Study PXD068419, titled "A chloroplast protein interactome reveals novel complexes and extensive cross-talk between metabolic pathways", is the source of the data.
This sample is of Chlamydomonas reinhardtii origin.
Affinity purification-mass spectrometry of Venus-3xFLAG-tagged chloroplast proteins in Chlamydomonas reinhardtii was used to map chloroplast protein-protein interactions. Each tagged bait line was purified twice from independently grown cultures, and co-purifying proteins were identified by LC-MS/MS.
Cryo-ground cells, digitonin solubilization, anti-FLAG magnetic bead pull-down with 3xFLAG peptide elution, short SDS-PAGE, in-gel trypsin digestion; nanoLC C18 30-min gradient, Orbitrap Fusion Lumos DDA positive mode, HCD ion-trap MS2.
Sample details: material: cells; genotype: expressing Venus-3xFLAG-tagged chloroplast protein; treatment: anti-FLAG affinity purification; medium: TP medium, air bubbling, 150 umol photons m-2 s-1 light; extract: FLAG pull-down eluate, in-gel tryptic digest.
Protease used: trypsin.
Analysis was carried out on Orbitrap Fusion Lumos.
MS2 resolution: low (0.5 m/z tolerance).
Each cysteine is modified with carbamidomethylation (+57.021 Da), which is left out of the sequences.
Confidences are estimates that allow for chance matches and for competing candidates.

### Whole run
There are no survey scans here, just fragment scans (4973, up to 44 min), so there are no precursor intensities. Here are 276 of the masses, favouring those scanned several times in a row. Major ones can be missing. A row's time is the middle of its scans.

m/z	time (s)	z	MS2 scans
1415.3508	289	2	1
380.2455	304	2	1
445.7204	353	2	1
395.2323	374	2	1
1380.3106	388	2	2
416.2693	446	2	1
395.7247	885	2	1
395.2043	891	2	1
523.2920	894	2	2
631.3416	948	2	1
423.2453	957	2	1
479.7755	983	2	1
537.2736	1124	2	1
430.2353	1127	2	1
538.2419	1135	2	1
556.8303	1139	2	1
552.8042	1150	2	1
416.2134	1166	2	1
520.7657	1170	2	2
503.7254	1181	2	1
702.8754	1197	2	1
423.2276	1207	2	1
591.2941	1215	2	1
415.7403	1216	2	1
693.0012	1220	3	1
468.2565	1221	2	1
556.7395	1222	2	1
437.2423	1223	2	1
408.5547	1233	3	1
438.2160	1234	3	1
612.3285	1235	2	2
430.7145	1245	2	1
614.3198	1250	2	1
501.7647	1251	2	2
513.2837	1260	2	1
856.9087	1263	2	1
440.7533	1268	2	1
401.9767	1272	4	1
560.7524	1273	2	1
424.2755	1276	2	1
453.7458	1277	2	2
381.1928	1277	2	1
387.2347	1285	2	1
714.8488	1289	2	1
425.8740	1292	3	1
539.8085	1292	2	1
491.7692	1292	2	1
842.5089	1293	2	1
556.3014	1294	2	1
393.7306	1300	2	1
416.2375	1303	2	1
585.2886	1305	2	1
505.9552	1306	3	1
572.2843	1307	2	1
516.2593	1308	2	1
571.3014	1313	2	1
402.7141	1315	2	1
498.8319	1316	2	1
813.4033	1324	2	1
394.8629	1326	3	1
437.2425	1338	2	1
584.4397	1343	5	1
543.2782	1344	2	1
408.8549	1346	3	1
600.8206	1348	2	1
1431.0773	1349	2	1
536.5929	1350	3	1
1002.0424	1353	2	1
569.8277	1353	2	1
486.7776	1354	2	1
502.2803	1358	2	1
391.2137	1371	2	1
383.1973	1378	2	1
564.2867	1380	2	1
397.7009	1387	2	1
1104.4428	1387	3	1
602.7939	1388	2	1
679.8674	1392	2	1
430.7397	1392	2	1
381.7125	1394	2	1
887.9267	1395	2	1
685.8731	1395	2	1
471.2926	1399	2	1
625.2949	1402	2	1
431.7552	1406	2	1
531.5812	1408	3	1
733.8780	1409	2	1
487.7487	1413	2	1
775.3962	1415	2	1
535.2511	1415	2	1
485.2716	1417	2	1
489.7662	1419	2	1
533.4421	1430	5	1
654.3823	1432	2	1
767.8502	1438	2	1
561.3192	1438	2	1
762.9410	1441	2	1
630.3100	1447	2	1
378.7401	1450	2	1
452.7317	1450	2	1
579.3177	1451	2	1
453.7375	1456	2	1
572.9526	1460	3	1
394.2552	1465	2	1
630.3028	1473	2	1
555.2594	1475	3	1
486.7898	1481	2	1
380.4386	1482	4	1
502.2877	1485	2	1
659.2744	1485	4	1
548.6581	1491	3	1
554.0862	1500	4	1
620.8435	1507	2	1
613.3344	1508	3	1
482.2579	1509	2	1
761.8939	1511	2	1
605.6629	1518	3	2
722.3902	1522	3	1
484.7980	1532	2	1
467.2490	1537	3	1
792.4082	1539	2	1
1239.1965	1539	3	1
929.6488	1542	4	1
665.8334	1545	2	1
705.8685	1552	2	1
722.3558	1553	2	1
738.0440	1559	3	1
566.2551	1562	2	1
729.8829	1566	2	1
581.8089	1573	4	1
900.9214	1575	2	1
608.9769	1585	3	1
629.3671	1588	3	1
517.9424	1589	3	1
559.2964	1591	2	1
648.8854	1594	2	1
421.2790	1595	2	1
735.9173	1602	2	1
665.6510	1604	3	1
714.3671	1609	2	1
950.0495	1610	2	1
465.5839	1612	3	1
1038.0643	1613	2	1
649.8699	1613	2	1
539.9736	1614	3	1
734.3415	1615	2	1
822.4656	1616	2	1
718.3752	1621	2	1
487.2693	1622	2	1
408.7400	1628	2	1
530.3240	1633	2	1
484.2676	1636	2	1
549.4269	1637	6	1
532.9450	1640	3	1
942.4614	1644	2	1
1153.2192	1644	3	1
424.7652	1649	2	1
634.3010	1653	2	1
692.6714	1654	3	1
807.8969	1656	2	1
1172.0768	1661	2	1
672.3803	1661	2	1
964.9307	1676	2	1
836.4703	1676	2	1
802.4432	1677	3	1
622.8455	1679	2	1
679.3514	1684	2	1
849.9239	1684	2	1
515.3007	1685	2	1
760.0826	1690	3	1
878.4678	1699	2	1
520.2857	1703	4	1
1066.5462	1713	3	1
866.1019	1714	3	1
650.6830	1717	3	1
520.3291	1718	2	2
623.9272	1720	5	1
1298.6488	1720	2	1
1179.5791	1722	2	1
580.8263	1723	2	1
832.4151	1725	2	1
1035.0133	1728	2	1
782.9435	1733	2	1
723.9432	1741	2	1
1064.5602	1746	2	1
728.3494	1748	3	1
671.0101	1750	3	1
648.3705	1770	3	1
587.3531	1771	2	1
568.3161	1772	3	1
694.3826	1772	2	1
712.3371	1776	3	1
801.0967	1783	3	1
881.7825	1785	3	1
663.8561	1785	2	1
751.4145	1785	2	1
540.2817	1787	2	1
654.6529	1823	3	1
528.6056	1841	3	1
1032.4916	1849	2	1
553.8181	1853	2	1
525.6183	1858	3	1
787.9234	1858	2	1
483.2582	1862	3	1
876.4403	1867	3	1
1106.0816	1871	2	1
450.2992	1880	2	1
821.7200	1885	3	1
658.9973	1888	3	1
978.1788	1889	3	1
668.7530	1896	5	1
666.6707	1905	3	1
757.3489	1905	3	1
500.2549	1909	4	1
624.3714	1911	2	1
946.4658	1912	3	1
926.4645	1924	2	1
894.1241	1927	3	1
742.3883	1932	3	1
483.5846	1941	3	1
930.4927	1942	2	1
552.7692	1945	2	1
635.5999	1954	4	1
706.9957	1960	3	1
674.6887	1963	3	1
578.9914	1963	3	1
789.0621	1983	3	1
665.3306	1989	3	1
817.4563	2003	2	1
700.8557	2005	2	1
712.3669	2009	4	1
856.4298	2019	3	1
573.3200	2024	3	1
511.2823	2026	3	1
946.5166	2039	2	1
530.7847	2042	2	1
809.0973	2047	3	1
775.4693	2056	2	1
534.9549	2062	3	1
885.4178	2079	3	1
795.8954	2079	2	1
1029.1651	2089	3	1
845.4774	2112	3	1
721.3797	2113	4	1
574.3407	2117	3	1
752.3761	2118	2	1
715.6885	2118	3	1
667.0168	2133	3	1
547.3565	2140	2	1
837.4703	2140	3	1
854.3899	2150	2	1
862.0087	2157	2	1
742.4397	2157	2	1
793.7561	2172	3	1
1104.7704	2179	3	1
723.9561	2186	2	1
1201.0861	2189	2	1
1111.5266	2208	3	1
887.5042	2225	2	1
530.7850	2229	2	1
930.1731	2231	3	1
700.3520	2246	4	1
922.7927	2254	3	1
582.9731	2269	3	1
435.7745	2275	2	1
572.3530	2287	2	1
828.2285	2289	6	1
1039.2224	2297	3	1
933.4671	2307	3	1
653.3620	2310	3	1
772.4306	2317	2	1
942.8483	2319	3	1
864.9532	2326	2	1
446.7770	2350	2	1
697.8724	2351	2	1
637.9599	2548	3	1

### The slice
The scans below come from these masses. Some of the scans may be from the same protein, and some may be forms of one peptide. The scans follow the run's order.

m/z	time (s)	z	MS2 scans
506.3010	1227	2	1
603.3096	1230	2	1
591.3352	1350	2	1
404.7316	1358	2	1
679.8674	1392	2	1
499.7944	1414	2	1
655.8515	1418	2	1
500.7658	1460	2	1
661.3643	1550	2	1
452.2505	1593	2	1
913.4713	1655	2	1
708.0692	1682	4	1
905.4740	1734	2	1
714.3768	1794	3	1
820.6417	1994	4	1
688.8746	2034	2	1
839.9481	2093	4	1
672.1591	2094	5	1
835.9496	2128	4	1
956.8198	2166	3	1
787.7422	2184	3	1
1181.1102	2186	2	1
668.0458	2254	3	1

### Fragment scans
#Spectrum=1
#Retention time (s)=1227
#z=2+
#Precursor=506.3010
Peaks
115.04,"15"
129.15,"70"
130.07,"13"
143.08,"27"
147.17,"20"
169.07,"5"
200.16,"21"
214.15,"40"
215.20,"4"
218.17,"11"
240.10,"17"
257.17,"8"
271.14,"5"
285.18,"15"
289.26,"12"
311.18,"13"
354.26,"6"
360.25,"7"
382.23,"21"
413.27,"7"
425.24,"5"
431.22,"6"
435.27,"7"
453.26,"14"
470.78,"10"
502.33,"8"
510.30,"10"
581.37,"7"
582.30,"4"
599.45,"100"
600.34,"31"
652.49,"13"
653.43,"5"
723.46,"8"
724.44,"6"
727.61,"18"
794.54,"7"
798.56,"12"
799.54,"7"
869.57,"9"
Identified fragments: 115.04 is a2 | 129.15 is y1-H2O | 143.08 is b2 | 147.17 is y1 | 200.16 is y2-H2O | 214.15 is b3 | 218.17 is y2 | 257.17 is a4 | 271.14 is y3-H2O | 285.18 is b4 | 289.26 is y3 | 360.25 is y4 | 431.22 is y5 | 435.27 is y10++ | 470.78 is y11++ | 502.33 is y6 | 510.30 is b6 | 581.37 is b7 | 599.45 is y7 | 600.34 is y7 iso1 | 652.49 is b8 | 653.43 is b8 iso1 | 723.46 is b9 | 727.61 is y8 | 794.54 is b10 | 798.56 is y9 | 799.54 is y9 iso1 | 869.57 is y10
Best hit: AAAAKPAAAAAK (prob. 99%)

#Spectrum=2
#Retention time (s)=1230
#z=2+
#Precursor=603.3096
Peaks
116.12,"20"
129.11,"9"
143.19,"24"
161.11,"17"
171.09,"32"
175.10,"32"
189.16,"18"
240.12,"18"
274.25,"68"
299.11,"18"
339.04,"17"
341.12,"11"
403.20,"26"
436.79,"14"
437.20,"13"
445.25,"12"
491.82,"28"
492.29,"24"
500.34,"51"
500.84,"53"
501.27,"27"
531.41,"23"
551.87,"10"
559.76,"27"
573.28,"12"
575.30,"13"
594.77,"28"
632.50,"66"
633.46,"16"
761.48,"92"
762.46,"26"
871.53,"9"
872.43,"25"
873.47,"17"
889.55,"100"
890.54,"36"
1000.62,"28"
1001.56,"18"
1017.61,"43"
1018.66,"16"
Identified fragments: 161.11 is a2 | 171.09 is b2-H2O | 175.10 is y1 | 189.16 is b2 | 274.25 is y2 | 299.11 is b3-H2O | 403.20 is y3 | 445.25 is b4 | 500.34 is y8-H2O++ | 531.41 is y4 | 559.76 is y9++ | 632.50 is y5 | 633.46 is y5 iso1 | 761.48 is y6 | 762.46 is y6 iso1 | 871.53 is y7-H2O | 889.55 is y7 | 890.54 is y7 iso1 | 1000.62 is y8-NH3 | 1001.56 is y8-NH3 iso1 | 1017.61 is y8 | 1018.66 is y8 iso1
Best hit: STQQETKEVR (prob. 99%)

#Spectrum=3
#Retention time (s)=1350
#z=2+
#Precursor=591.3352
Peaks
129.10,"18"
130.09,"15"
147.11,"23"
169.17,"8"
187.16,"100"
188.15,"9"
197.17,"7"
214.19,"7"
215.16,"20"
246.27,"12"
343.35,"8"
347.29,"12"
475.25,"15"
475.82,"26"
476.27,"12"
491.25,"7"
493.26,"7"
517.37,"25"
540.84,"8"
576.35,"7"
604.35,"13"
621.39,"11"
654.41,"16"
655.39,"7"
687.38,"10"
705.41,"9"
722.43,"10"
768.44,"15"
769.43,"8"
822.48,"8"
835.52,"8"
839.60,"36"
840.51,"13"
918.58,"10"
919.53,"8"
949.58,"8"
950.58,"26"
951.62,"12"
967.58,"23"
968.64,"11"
Identified fragments: 129.10 is y1-H2O | 147.11 is y1 | 187.16 is a2 | 197.17 is b2-H2O | 215.16 is b2 | 246.27 is y2 | 343.35 is b3 | 347.29 is y3 | 517.37 is y5 | 540.84 is y10++ | 654.41 is y6 | 655.39 is y6 iso1 | 705.41 is b7-NH3 | 722.43 is b7 | 768.44 is y7 | 769.43 is y7 iso1 | 822.48 is y8-NH3 | 835.52 is b8 | 839.60 is y8 | 840.51 is y8 iso1 | 918.58 is b9-H2O | 949.58 is y9-H2O | 950.58 is y9-NH3 | 951.62 is y9-NH3 iso1 | 967.58 is y9 | 968.64 is y9 iso1
Best hit: TLQANHGITVK (prob. 99%)

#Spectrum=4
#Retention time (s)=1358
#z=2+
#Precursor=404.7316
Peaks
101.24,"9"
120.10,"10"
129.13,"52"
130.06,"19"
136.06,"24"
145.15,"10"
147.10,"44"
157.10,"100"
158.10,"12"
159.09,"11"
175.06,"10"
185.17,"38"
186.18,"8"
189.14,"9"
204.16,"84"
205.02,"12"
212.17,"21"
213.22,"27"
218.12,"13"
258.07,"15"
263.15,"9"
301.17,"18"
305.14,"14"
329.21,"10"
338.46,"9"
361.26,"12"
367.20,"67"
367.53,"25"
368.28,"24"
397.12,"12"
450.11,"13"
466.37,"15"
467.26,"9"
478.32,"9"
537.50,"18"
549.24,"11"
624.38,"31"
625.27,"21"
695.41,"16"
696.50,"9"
Identified fragments: 129.13 is y1-H2O | 136.06 is Imm-Y | 147.10 is y1 | 157.10 is a2 | 185.17 is b2 | 204.16 is y2 | 367.20 is y3 | 466.37 is y4 | 624.38 is y6 | 695.41 is y7 | 696.50 is y7 iso1
Best hit: LASAVYGK (prob. 99%)

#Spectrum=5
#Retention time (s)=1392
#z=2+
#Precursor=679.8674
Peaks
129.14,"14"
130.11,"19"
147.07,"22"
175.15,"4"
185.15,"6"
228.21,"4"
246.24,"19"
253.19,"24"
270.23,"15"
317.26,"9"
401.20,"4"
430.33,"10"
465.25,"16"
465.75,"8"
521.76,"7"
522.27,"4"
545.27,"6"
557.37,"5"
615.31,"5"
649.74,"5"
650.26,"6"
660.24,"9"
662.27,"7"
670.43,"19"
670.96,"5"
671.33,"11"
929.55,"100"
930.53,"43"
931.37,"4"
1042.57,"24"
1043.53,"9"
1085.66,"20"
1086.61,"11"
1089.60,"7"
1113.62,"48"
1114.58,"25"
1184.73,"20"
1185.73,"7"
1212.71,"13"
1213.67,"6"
Identified fragments: 129.14 is y1-H2O | 130.11 is y1-NH3 | 147.07 is y1 | 228.21 is y2-H2O | 246.24 is y2 | 253.19 is b2-NH3 | 270.23 is b2 | 317.26 is y3 | 430.33 is y4 | 465.25 is b9++ | 521.76 is b10++ | 557.37 is b11++ | 670.43 is b6 | 670.96 is prec-H2O++ | 929.55 is b9 | 930.53 is b9 iso1 | 1042.57 is b10 | 1043.53 is b10 iso1 | 1085.66 is a11 | 1089.60 is y11 | 1113.62 is b11 | 1114.58 is b11 iso1 | 1184.73 is a12 | 1212.71 is b12 | 1213.67 is b12 iso1
Best hit: LRPSTDSGDLAVK (prob. 99%)

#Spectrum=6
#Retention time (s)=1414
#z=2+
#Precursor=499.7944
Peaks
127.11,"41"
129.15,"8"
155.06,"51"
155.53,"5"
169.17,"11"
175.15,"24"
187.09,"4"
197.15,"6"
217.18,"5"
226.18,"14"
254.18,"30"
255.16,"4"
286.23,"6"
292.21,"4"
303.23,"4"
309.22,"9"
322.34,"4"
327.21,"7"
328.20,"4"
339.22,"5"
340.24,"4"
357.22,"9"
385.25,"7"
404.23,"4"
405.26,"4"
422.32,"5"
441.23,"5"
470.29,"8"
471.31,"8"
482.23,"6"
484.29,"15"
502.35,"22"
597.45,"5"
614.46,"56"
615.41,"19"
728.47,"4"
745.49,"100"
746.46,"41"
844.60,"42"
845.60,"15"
Identified fragments: 127.11 is a2 | 155.06 is b2 | 175.15 is y1 | 226.18 is a3 | 254.18 is b3 | 286.23 is y2-NH3 | 303.23 is y2 | 357.22 is a4 | 385.25 is b4 | 404.23 is y3 | 470.29 is a5 | 471.31 is y8++ | 484.29 is y4-NH3 | 597.45 is y5-NH3 | 614.46 is y5 | 615.41 is y5 iso1 | 728.47 is y6-NH3 | 745.49 is y6 | 746.46 is y6 iso1 | 844.60 is y7 | 845.60 is y7 iso1
Best hit: GPVMLPTKR (prob. 99%)

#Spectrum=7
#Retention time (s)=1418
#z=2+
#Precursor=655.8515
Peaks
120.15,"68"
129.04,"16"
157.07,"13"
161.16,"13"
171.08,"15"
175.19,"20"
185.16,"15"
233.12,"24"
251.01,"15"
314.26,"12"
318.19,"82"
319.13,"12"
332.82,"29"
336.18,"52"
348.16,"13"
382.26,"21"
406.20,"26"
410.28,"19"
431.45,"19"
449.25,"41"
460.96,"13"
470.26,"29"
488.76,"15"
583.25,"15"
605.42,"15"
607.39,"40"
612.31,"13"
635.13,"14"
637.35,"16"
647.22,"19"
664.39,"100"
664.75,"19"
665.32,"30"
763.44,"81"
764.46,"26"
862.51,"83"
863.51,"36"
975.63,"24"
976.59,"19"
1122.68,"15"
Identified fragments: 120.15 is Imm-F | 157.07 is y1-H2O | 161.16 is a2 | 171.08 is b2-H2O | 175.19 is y1 | 318.19 is b3-H2O | 332.82 is y6++ | 336.18 is b3 | 382.26 is y7++ | 449.25 is b4 | 470.26 is y4 | 605.42 is y11++ | 607.39 is y5 | 664.39 is y6 | 763.44 is y7 | 764.46 is y7 iso1 | 862.51 is y8 | 863.51 is y8 iso1 | 975.63 is y9 | 976.59 is y9 iso1 | 1122.68 is y10
Best hit: TSFLVVGHHTGR (prob. 99%)

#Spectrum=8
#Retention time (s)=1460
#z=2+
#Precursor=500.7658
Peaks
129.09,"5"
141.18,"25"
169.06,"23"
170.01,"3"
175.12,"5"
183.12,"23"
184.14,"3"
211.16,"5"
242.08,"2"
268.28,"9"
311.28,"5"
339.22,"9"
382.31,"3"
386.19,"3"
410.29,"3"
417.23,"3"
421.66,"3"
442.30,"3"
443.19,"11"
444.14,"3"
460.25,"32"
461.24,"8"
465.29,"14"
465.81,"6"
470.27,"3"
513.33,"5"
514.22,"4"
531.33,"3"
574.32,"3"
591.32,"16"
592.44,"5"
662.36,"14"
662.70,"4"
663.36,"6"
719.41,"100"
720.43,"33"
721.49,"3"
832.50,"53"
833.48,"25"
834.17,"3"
Identified fragments: 141.18 is a2 | 169.06 is b2 | 175.12 is y1 | 311.28 is a4 | 339.22 is b4 | 382.31 is a5 | 410.29 is b5 | 442.30 is y4-H2O | 443.19 is y4-NH3 | 444.14 is y4-NH3 iso1 | 460.25 is y4 | 461.24 is y4 iso1 | 465.29 is y9++ | 513.33 is a6 | 574.32 is y5-NH3 | 591.32 is y5 | 592.44 is y5 iso1 | 662.36 is y6 | 719.41 is y7 | 720.43 is y7 iso1 | 832.50 is y8 | 833.48 is y8 iso1
Best hit: APLGAMPTSR (prob. 99%)

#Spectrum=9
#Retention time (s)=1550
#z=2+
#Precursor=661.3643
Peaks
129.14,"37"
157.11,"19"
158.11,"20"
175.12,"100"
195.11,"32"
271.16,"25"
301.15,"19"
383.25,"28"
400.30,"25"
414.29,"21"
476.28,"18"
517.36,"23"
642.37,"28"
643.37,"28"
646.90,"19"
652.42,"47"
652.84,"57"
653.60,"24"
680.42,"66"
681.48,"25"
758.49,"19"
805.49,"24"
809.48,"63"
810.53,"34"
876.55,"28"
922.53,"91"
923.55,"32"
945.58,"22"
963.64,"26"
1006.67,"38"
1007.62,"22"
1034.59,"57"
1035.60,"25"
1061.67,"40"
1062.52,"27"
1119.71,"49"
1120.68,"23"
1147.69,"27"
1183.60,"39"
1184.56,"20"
Identified fragments: 157.11 is y1-H2O | 158.11 is y1-NH3 | 175.12 is y1 | 271.16 is y2-NH3 | 383.25 is b4-NH3 | 400.30 is b4 | 517.36 is y5 | 642.37 is b6 | 652.84 is prec-H2O++ | 680.42 is y6 | 681.48 is y6 iso1 | 805.49 is b7 | 809.48 is y7 | 810.53 is y7 iso1 | 876.55 is b8 | 922.53 is y8 | 923.55 is y8 iso1 | 945.58 is b9-H2O | 963.64 is b9 | 1034.59 is b10 | 1035.60 is b10 iso1 | 1061.67 is y9-NH3 | 1062.52 is y9-NH3 iso1 | 1147.69 is b11
Best hit: SGVRLEYASALR (prob. 99%)

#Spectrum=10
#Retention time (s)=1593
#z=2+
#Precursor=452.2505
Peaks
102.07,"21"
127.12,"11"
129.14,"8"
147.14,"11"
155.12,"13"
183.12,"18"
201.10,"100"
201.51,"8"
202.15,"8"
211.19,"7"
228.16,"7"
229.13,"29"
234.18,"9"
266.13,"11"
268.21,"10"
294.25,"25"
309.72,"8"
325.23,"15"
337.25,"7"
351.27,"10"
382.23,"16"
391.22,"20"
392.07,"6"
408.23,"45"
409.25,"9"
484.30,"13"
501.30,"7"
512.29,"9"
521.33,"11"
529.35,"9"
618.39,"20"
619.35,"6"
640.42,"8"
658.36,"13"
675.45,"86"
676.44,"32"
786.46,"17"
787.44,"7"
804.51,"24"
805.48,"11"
Identified fragments: 129.14 is y1-H2O | 147.14 is y1 | 201.10 is a2 | 211.19 is b2-H2O | 229.13 is b2 | 268.21 is b3-H2O | 294.25 is y2 | 309.72 is y5++ | 391.22 is y3-NH3 | 392.07 is y3-NH3 iso1 | 408.23 is y3 | 409.25 is y3 iso1 | 521.33 is y4 | 618.39 is y5 | 619.35 is y5 iso1 | 658.36 is y6-NH3 | 675.45 is y6 | 676.44 is y6 iso1 | 786.46 is y7-H2O | 804.51 is y7 | 805.48 is y7 iso1
Best hit: VEGPLNFK (prob. 99%)

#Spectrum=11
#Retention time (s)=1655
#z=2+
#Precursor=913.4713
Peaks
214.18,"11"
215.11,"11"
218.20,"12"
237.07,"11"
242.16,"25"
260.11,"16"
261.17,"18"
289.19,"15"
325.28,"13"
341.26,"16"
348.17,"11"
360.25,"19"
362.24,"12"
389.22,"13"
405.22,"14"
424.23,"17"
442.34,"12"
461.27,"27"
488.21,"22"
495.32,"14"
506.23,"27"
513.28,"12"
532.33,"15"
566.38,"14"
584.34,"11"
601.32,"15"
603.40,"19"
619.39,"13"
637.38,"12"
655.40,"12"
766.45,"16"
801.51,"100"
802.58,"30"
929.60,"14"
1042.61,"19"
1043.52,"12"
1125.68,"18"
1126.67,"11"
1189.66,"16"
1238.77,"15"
Identified fragments: 218.20 is y2 | 242.16 is b3-H2O | 260.11 is b3 | 289.19 is y3 | 360.25 is y4 | 405.22 is b4-H2O | 461.27 is y5 | 506.23 is b5-H2O | 532.33 is y6 | 603.40 is y7 | 619.39 is b6-H2O | 637.38 is b6 | 766.45 is b7-H2O | 801.51 is y9 | 802.58 is y9 iso1 | 929.60 is y10 | 1042.61 is y11 | 1043.52 is y11 iso1 | 1189.66 is y12
Best hit: TGTYTIM(ox)LQPTAATAAAK (prob. 99%)

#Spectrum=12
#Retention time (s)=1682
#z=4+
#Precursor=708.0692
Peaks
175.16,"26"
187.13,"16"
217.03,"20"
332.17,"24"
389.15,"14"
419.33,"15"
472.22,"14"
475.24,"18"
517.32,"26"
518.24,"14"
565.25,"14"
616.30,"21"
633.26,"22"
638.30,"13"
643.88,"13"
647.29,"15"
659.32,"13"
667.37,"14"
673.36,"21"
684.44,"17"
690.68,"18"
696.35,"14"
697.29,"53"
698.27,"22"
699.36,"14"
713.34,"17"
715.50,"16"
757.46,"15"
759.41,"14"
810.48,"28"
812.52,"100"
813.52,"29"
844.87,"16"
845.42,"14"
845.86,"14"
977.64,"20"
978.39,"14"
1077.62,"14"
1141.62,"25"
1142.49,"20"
Identified fragments: 175.16 is y1 | 389.15 is y3 | 517.32 is y4 | 565.25 is b4-NH3 or y10++ | 616.30 is y5 | 673.36 is y12++ | 697.29 is b5 | 698.27 is b5 iso1 | 715.50 is y6 | 810.48 is b6 | 812.52 is y7 | 813.52 is y7 iso1 | 844.87 is y15++ | 1141.62 is b9 | 1142.49 is b9 iso1
Best hit: M(ox)RYDDLTDDVDETDGEMPVVKVDR (prob. 99%)

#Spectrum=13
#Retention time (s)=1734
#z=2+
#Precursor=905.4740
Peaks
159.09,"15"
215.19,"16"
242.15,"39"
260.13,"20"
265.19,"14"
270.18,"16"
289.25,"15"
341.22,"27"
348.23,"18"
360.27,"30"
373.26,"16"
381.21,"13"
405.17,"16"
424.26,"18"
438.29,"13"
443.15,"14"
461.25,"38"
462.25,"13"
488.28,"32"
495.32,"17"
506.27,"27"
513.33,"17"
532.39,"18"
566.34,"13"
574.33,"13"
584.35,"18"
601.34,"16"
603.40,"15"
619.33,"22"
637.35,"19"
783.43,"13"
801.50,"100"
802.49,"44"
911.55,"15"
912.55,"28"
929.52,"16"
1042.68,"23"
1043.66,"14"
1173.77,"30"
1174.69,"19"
Relative to scan 11, this peptide measures about 15.99 Da lighter. The peaks in common include scan 11's y3, y4, y5, y6, y7, y9, y10 and y11. Moved by the same mass: that scan's y12 to 1173.77.
Identified fragments: 159.09 is b2 | 242.15 is b3-H2O | 260.13 is b3 | 289.25 is y3 | 360.27 is y4 | 405.17 is b4-H2O | 461.25 is y5 | 462.25 is y5 iso1 | 506.27 is b5-H2O | 532.39 is y6 | 603.40 is y7 | 619.33 is b6-H2O | 637.35 is b6 | 783.43 is y9-H2O | 801.50 is y9 | 802.49 is y9 iso1 | 911.55 is y10-H2O | 912.55 is y10-NH3 | 929.52 is y10 | 1042.68 is y11 | 1043.66 is y11 iso1 | 1173.77 is y12 | 1174.69 is y12 iso1
Best hit: TGTYTIMLQPTAATAAAK (prob. 99%)

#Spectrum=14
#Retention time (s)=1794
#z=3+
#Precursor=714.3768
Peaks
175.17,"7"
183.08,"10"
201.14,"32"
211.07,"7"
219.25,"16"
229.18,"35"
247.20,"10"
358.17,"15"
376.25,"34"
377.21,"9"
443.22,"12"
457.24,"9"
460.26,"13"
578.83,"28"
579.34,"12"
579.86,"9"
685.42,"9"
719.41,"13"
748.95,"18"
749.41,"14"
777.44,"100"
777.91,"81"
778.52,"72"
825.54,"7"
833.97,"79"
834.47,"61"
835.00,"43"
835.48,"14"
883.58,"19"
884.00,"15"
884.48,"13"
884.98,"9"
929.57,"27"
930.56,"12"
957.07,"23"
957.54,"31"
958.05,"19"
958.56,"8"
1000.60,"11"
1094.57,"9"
Compared with scan 8, this peptide measures about 1140.59 Da heavier. Shared peaks include scan 8's y1, y4 and y7.
Identified fragments: 175.17 is y1 | 201.14 is a2 | 211.07 is b2-H2O | 229.18 is b2 | 358.17 is b3-H2O | 376.25 is b3 | 377.21 is b3 iso1 | 443.22 is y4-NH3 | 457.24 is y13+++ or b4-H2O | 460.26 is y4 | 578.83 is y11++ | 719.41 is y7 | 748.95 is y15++ | 777.44 is y16++ | 833.97 is y17++ | 883.58 is y18++ | 929.57 is y9 | 930.56 is y9 iso1 | 957.07 is y19++ | 1000.60 is y10
Best hit: EVFVLGAGPDRAPLGAMPTSR (prob. 99%)

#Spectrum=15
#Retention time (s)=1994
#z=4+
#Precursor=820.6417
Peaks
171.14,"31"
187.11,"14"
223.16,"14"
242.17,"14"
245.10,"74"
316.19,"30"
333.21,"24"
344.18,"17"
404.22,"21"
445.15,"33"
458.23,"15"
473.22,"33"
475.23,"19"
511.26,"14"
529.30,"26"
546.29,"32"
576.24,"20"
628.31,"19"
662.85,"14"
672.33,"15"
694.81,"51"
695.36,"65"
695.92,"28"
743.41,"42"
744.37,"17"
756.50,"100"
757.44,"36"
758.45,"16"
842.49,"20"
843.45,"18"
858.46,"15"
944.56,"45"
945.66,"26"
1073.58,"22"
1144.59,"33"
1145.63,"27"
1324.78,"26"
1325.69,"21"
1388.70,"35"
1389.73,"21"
Identified fragments: 171.14 is b2 | 242.17 is b3 | 316.19 is y3-NH3 | 333.21 is y3 | 404.22 is y4 | 458.23 is b5 | 475.23 is y5 | 511.26 is b6-H2O | 529.30 is b6 | 546.29 is y6 | 628.31 is b7 | 694.81 is y14++ | 743.41 is b8 | 744.37 is b8 iso1 | 756.50 is y8 | 757.44 is y8 iso1 | 842.49 is b9 | 858.46 is y17++ | 944.56 is y10 | 945.66 is y10 iso1 | 1073.58 is y11 | 1144.59 is y12 | 1145.63 is y12 iso1 | 1388.70 is y14 | 1389.73 is y14 iso1
Best hit: AVAESAVDVESYVDELDVPM(ox)AESTPLAAAGEK (prob. 98%)

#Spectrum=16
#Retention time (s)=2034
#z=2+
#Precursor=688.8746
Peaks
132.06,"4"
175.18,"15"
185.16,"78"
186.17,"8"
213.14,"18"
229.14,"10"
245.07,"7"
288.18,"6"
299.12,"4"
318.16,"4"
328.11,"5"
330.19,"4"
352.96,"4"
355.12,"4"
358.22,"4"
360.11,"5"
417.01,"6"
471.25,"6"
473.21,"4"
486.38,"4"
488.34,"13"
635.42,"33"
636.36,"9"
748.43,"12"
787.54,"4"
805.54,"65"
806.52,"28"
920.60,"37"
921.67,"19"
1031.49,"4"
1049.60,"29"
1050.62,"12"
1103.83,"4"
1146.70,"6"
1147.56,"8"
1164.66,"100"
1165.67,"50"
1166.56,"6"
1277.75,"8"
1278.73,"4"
Identified fragments: 175.18 is y1 | 185.16 is a2 | 213.14 is b2 | 288.18 is y2 | 328.11 is b3 | 471.25 is y4-NH3 | 488.34 is y4 | 635.42 is y5 | 636.36 is y5 iso1 | 748.43 is y6 | 787.54 is y7-H2O | 805.54 is y7 | 806.52 is y7 iso1 | 920.60 is y8 | 921.67 is y8 iso1 | 1031.49 is y9-H2O | 1049.60 is y9 | 1050.62 is y9 iso1 | 1146.70 is y10-H2O | 1147.56 is y10-NH3 | 1164.66 is y10 | 1165.67 is y10 iso1 | 1277.75 is y11 | 1278.73 is y11 iso1
Best hit: VIDEDGLFSLIR (prob. 99%)

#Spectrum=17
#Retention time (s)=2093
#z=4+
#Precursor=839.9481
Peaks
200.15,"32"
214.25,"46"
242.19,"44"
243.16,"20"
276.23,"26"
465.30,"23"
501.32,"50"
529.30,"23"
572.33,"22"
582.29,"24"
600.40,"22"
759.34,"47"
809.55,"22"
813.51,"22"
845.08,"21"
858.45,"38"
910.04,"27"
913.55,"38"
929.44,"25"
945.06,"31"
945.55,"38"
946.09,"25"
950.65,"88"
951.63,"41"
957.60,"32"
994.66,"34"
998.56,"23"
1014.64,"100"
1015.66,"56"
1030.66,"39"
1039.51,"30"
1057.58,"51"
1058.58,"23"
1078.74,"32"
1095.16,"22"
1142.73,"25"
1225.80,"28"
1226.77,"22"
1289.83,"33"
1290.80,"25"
Identified fragments: 214.25 is a2 | 242.19 is b2 | 465.30 is b8++ | 501.32 is y4 | 529.30 is b9++ | 572.33 is y10++ | 582.29 is b5-NH3 | 759.34 is b6 | 809.55 is y15++ | 845.08 is y16++ | 858.45 is b7 | 929.44 is b8 | 945.06 is y18++ | 957.60 is y8 | 994.66 is y19++ | 1014.64 is y9 | 1015.66 is y9 iso1 | 1039.51 is b9-H2O or y29+++ | 1057.58 is b9 | 1058.58 is b9 iso1 | 1142.73 is y10 | 1289.83 is y11 | 1290.80 is y11 iso1
Best hit: QLLEDCVAQIQAVAEATGAVFKGPVM(ox)LPTKR (prob. 90%)

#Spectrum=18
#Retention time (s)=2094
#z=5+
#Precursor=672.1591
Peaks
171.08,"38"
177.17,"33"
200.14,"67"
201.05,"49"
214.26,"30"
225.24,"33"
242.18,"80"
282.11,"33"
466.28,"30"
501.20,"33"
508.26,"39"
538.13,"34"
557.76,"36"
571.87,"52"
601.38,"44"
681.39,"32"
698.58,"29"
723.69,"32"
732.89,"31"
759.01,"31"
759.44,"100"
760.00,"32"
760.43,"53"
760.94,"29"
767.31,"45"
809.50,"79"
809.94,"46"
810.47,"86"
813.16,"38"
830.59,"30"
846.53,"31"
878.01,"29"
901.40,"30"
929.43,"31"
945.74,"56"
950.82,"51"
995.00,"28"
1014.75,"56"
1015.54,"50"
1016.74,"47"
Same neutral mass as scan 17, in a different charge state and at about the same time. Shared peaks include that scan's b2, b6, b8, y4, y9, y15++ and y19++.
Identified fragments: 214.26 is a2 | 242.18 is b2 | 501.20 is y4 | 759.44 is b6 | 809.50 is y15++ | 810.47 is y23+++ | 830.59 is a7 | 901.40 is a8 or y17-NH3++ | 929.43 is b8 | 995.00 is y19++ | 1014.75 is y9
Best hit: QLLEDCVAQIQAVAEATGAVFKGPVM(ox)LPTKR (prob. 90%)

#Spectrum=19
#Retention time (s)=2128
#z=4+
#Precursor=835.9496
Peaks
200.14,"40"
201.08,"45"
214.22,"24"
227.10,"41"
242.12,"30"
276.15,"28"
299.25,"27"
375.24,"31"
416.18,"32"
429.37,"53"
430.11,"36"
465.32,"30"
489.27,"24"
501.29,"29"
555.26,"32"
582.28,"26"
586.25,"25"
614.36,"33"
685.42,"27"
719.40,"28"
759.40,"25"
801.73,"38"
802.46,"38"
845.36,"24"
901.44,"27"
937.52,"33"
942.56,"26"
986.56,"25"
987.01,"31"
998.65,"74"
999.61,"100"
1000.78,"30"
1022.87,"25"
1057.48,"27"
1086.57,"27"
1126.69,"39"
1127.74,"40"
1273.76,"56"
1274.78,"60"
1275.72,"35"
Compared with scan 18, the neutral mass is about 15.99 Da lighter. Recurring here: that scan's b2, b6 and y4. Moved by the same mass, divided by the ion's charge: that scan's y9 to 998.65, y15++ to 801.73, y19++ to 987.01.
Identified fragments: 214.22 is a2 | 242.12 is b2 | 501.29 is y4 | 582.28 is b5-NH3 | 614.36 is y5 | 685.42 is b12++ | 759.40 is b6 | 801.73 is y15++ | 901.44 is y17++ or a8 | 987.01 is y19++ | 998.65 is y9 | 1057.48 is b9 | 1086.57 is y21++ | 1126.69 is y10 | 1273.76 is y11
Best hit: QLLEDCVAQIQAVAEATGAVFKGPVMLPTKR (prob. 90%)

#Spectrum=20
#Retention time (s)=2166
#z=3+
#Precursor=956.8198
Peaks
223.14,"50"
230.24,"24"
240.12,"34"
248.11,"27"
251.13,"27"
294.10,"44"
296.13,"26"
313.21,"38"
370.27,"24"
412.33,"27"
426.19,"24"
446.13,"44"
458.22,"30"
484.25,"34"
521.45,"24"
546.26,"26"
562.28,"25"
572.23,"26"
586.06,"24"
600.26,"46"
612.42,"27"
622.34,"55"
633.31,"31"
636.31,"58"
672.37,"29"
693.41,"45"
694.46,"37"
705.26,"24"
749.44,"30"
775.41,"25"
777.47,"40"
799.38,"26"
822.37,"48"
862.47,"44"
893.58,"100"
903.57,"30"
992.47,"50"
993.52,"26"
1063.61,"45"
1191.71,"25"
Identified fragments: 223.14 is a2 | 251.13 is b2 | 294.10 is y2 | 521.45 is y5 | 622.34 is y6 | 636.31 is b5 | 693.41 is y7 | 749.44 is b6 | 822.37 is y8 | 862.47 is b7 | 893.58 is y9 | 903.57 is b15++ | 992.47 is y10 | 993.52 is y10 iso1 | 1063.61 is y11 | 1191.71 is y12
Best hit: SYEKQLLEDCVAQIQAVAEATGAVFK (prob. 99%)

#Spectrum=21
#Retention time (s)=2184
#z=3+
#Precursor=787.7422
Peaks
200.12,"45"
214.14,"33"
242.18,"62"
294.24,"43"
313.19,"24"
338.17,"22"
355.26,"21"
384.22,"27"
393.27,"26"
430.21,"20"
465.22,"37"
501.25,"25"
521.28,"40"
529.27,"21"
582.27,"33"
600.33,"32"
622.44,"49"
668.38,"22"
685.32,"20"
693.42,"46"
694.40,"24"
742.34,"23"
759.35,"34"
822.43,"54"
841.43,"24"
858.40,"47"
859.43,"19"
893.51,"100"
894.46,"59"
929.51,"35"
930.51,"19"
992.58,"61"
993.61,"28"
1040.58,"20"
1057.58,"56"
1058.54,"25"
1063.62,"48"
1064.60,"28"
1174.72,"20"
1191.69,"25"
Relative to scan 20, this peptide measures about 507.23 Da lighter. Shared peaks include scan 20's y5, y6, y7, y8, y9, y10, y11 and y12. Shifted by that mass: that scan's b6 to 242.18 (b2 here), b7 to 355.26 (b3 here).
Identified fragments: 214.14 is a2 | 242.18 is b2 | 294.24 is y2 | 355.26 is b3 | 393.27 is y3 | 521.28 is y5 | 529.27 is b9++ | 582.27 is b5-NH3 | 622.44 is y6 | 685.32 is b12++ | 693.42 is y7 | 694.40 is y7 iso1 | 742.34 is b6-NH3 | 759.35 is b6 | 822.43 is y8 | 841.43 is b7-NH3 | 858.40 is b7 | 859.43 is b7 iso1 | 893.51 is y9 | 894.46 is y9 iso1 | 929.51 is b8 | 930.51 is b8 iso1 | 992.58 is y10 | 993.61 is y10 iso1 | 1040.58 is b9-NH3 | 1057.58 is b9 | 1058.54 is b9 iso1 | 1063.62 is y11 | 1064.60 is y11 iso1 | 1191.69 is y12
Best hit: QLLEDCVAQIQAVAEATGAVFK (prob. 99%)

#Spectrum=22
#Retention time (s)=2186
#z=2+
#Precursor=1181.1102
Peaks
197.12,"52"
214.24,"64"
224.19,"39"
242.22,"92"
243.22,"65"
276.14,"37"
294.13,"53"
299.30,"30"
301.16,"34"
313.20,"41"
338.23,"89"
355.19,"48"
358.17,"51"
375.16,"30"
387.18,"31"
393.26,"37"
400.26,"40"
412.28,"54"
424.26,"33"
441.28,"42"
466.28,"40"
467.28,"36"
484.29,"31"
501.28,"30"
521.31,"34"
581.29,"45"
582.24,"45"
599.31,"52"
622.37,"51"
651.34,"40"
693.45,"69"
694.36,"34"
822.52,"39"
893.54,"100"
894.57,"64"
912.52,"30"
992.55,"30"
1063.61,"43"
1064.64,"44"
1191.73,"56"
Same neutral mass as scan 21, at another charge and at about the same time. The peaks in common include that scan's y5, y6, y7, y8, y9, y10, y11 and y12.
Identified fragments: 214.24 is a2 | 224.19 is b2-H2O | 242.22 is b2 | 294.13 is y2 | 338.23 is b3-NH3 | 355.19 is b3 | 393.26 is y3 | 466.28 is b4-H2O | 484.29 is b4 | 521.31 is y5 | 581.29 is b5-H2O | 599.31 is b5 | 622.37 is y6 | 693.45 is y7 | 694.36 is y7 iso1 | 822.52 is y8 | 893.54 is y9 | 894.57 is y9 iso1 | 912.52 is b8-NH3 | 992.55 is y10 | 1063.61 is y11 | 1191.73 is y12
Best hit: QLLEDCVAQIQAVAEATGAVFK (prob. 99%)

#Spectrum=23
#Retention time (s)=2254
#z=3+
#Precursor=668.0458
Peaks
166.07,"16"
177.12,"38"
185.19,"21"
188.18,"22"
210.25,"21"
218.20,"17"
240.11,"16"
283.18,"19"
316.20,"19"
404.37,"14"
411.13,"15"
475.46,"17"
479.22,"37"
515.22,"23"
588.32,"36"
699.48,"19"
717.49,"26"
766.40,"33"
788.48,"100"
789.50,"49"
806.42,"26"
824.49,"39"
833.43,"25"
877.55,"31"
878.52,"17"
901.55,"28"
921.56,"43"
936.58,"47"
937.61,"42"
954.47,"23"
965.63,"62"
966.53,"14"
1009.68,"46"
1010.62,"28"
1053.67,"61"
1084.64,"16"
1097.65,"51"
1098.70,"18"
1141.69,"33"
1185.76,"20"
Identified fragments: 218.20 is y2 | 240.11 is b2-H2O | 404.37 is y4 | 475.46 is y5 | 588.32 is y6 | 717.49 is y7 | 766.40 is b7-H2O | 788.48 is y8 | 789.50 is y8 iso1 | 901.55 is y9 | 954.47 is b9
Best hit: EQGKEVLLGFIAELASVAK (prob. 99%)

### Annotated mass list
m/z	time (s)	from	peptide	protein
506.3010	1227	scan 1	AAAAKPAAAAAK	Replication factor C subunit 1 (A0A2K3D450)
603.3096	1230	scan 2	STQQETKEVR	Translation initiation factor IF-3 (A0A2K3E4Q0)
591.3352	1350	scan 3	TLQANHGITVK	Translation initiation factor IF-3 (A0A2K3E4Q0)
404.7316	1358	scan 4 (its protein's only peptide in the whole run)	LASAVYGK	Lipoxygenase (A0A2K3D2I6) (rests on one peptide)
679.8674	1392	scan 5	LRPSTDSGDLAVK	Translation initiation factor IF-3 (A0A2K3E4Q0)
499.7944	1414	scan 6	GPVMLPTKR	Small ribosomal subunit protein uS10 domain-containing protein (A8IWQ1)
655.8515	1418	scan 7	TSFLVVGHHTGR	Replication factor C subunit 1 (A0A2K3D450)
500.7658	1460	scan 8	APLGAMPTSR	Translation initiation factor IF-3 (A0A2K3E4Q0)
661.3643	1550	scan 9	SGVRLEYASALR	Replication factor C subunit 1 (A0A2K3D450)
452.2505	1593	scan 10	VEGPLNFK	Translation initiation factor IF-3 (A0A2K3E4Q0)
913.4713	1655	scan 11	TGTYTIM(ox)LQPTAATAAAK	Translation initiation factor IF-3 (A0A2K3E4Q0)
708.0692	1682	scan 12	M(ox)RYDDLTDDVDETDGEMPVVKVDR	Translation initiation factor IF-3 (A0A2K3E4Q0)
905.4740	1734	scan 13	TGTYTIMLQPTAATAAAK	Translation initiation factor IF-3 (A0A2K3E4Q0)
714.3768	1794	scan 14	EVFVLGAGPDRAPLGAMPTSR	Translation initiation factor IF-3 (A0A2K3E4Q0)
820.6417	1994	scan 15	AVAESAVDVESYVDELDVPM(ox)AESTPLAAAGEK	Small ribosomal subunit protein uS10 domain-containing protein (A8IWQ1)
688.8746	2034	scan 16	VIDEDGLFSLIR	Replication factor C subunit 1 (A0A2K3D450)
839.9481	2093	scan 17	QLLEDCVAQIQAVAEATGAVFKGPVM(ox)LPTKR	Small ribosomal subunit protein uS10 domain-containing protein (A8IWQ1)
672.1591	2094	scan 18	QLLEDCVAQIQAVAEATGAVFKGPVM(ox)LPTKR	Small ribosomal subunit protein uS10 domain-containing protein (A8IWQ1)
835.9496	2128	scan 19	QLLEDCVAQIQAVAEATGAVFKGPVMLPTKR	Small ribosomal subunit protein uS10 domain-containing protein (A8IWQ1)
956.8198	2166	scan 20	SYEKQLLEDCVAQIQAVAEATGAVFK	Small ribosomal subunit protein uS10 domain-containing protein (A8IWQ1)
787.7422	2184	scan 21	QLLEDCVAQIQAVAEATGAVFK	Small ribosomal subunit protein uS10 domain-containing protein (A8IWQ1)
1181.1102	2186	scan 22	QLLEDCVAQIQAVAEATGAVFK	Small ribosomal subunit protein uS10 domain-containing protein (A8IWQ1)
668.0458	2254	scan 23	EQGKEVLLGFIAELASVAK	Translation initiation factor IF-3 (A0A2K3E4Q0)

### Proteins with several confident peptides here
- Scans 1, 7, 9 and 16: 4 peptides of Replication factor C subunit 1 (CHLRE_12g521200v5, A0A2K3D450). These scans cover residues 240-251, 429-440, 453-464 and 966-977 of its 1183 residues.
- Scans 2, 3, 5, 8, 10, 11, 12, 13, 14 and 23: 9 peptides of Translation initiation factor IF-3 (CHLRE_01g001550v5, A0A2K3E4Q0). These scans cover residues 262-285, 292-323, 370-392 and 421-465 of its 465 residues.
- Scans 6, 15, 17, 18, 19, 20, 21 and 22: 5 peptides of Small ribosomal subunit protein uS10 domain-containing protein (CHLRE_03g195650v5, A8IWQ1). These scans cover residues 38-69 and 78-112 of its 169 residues.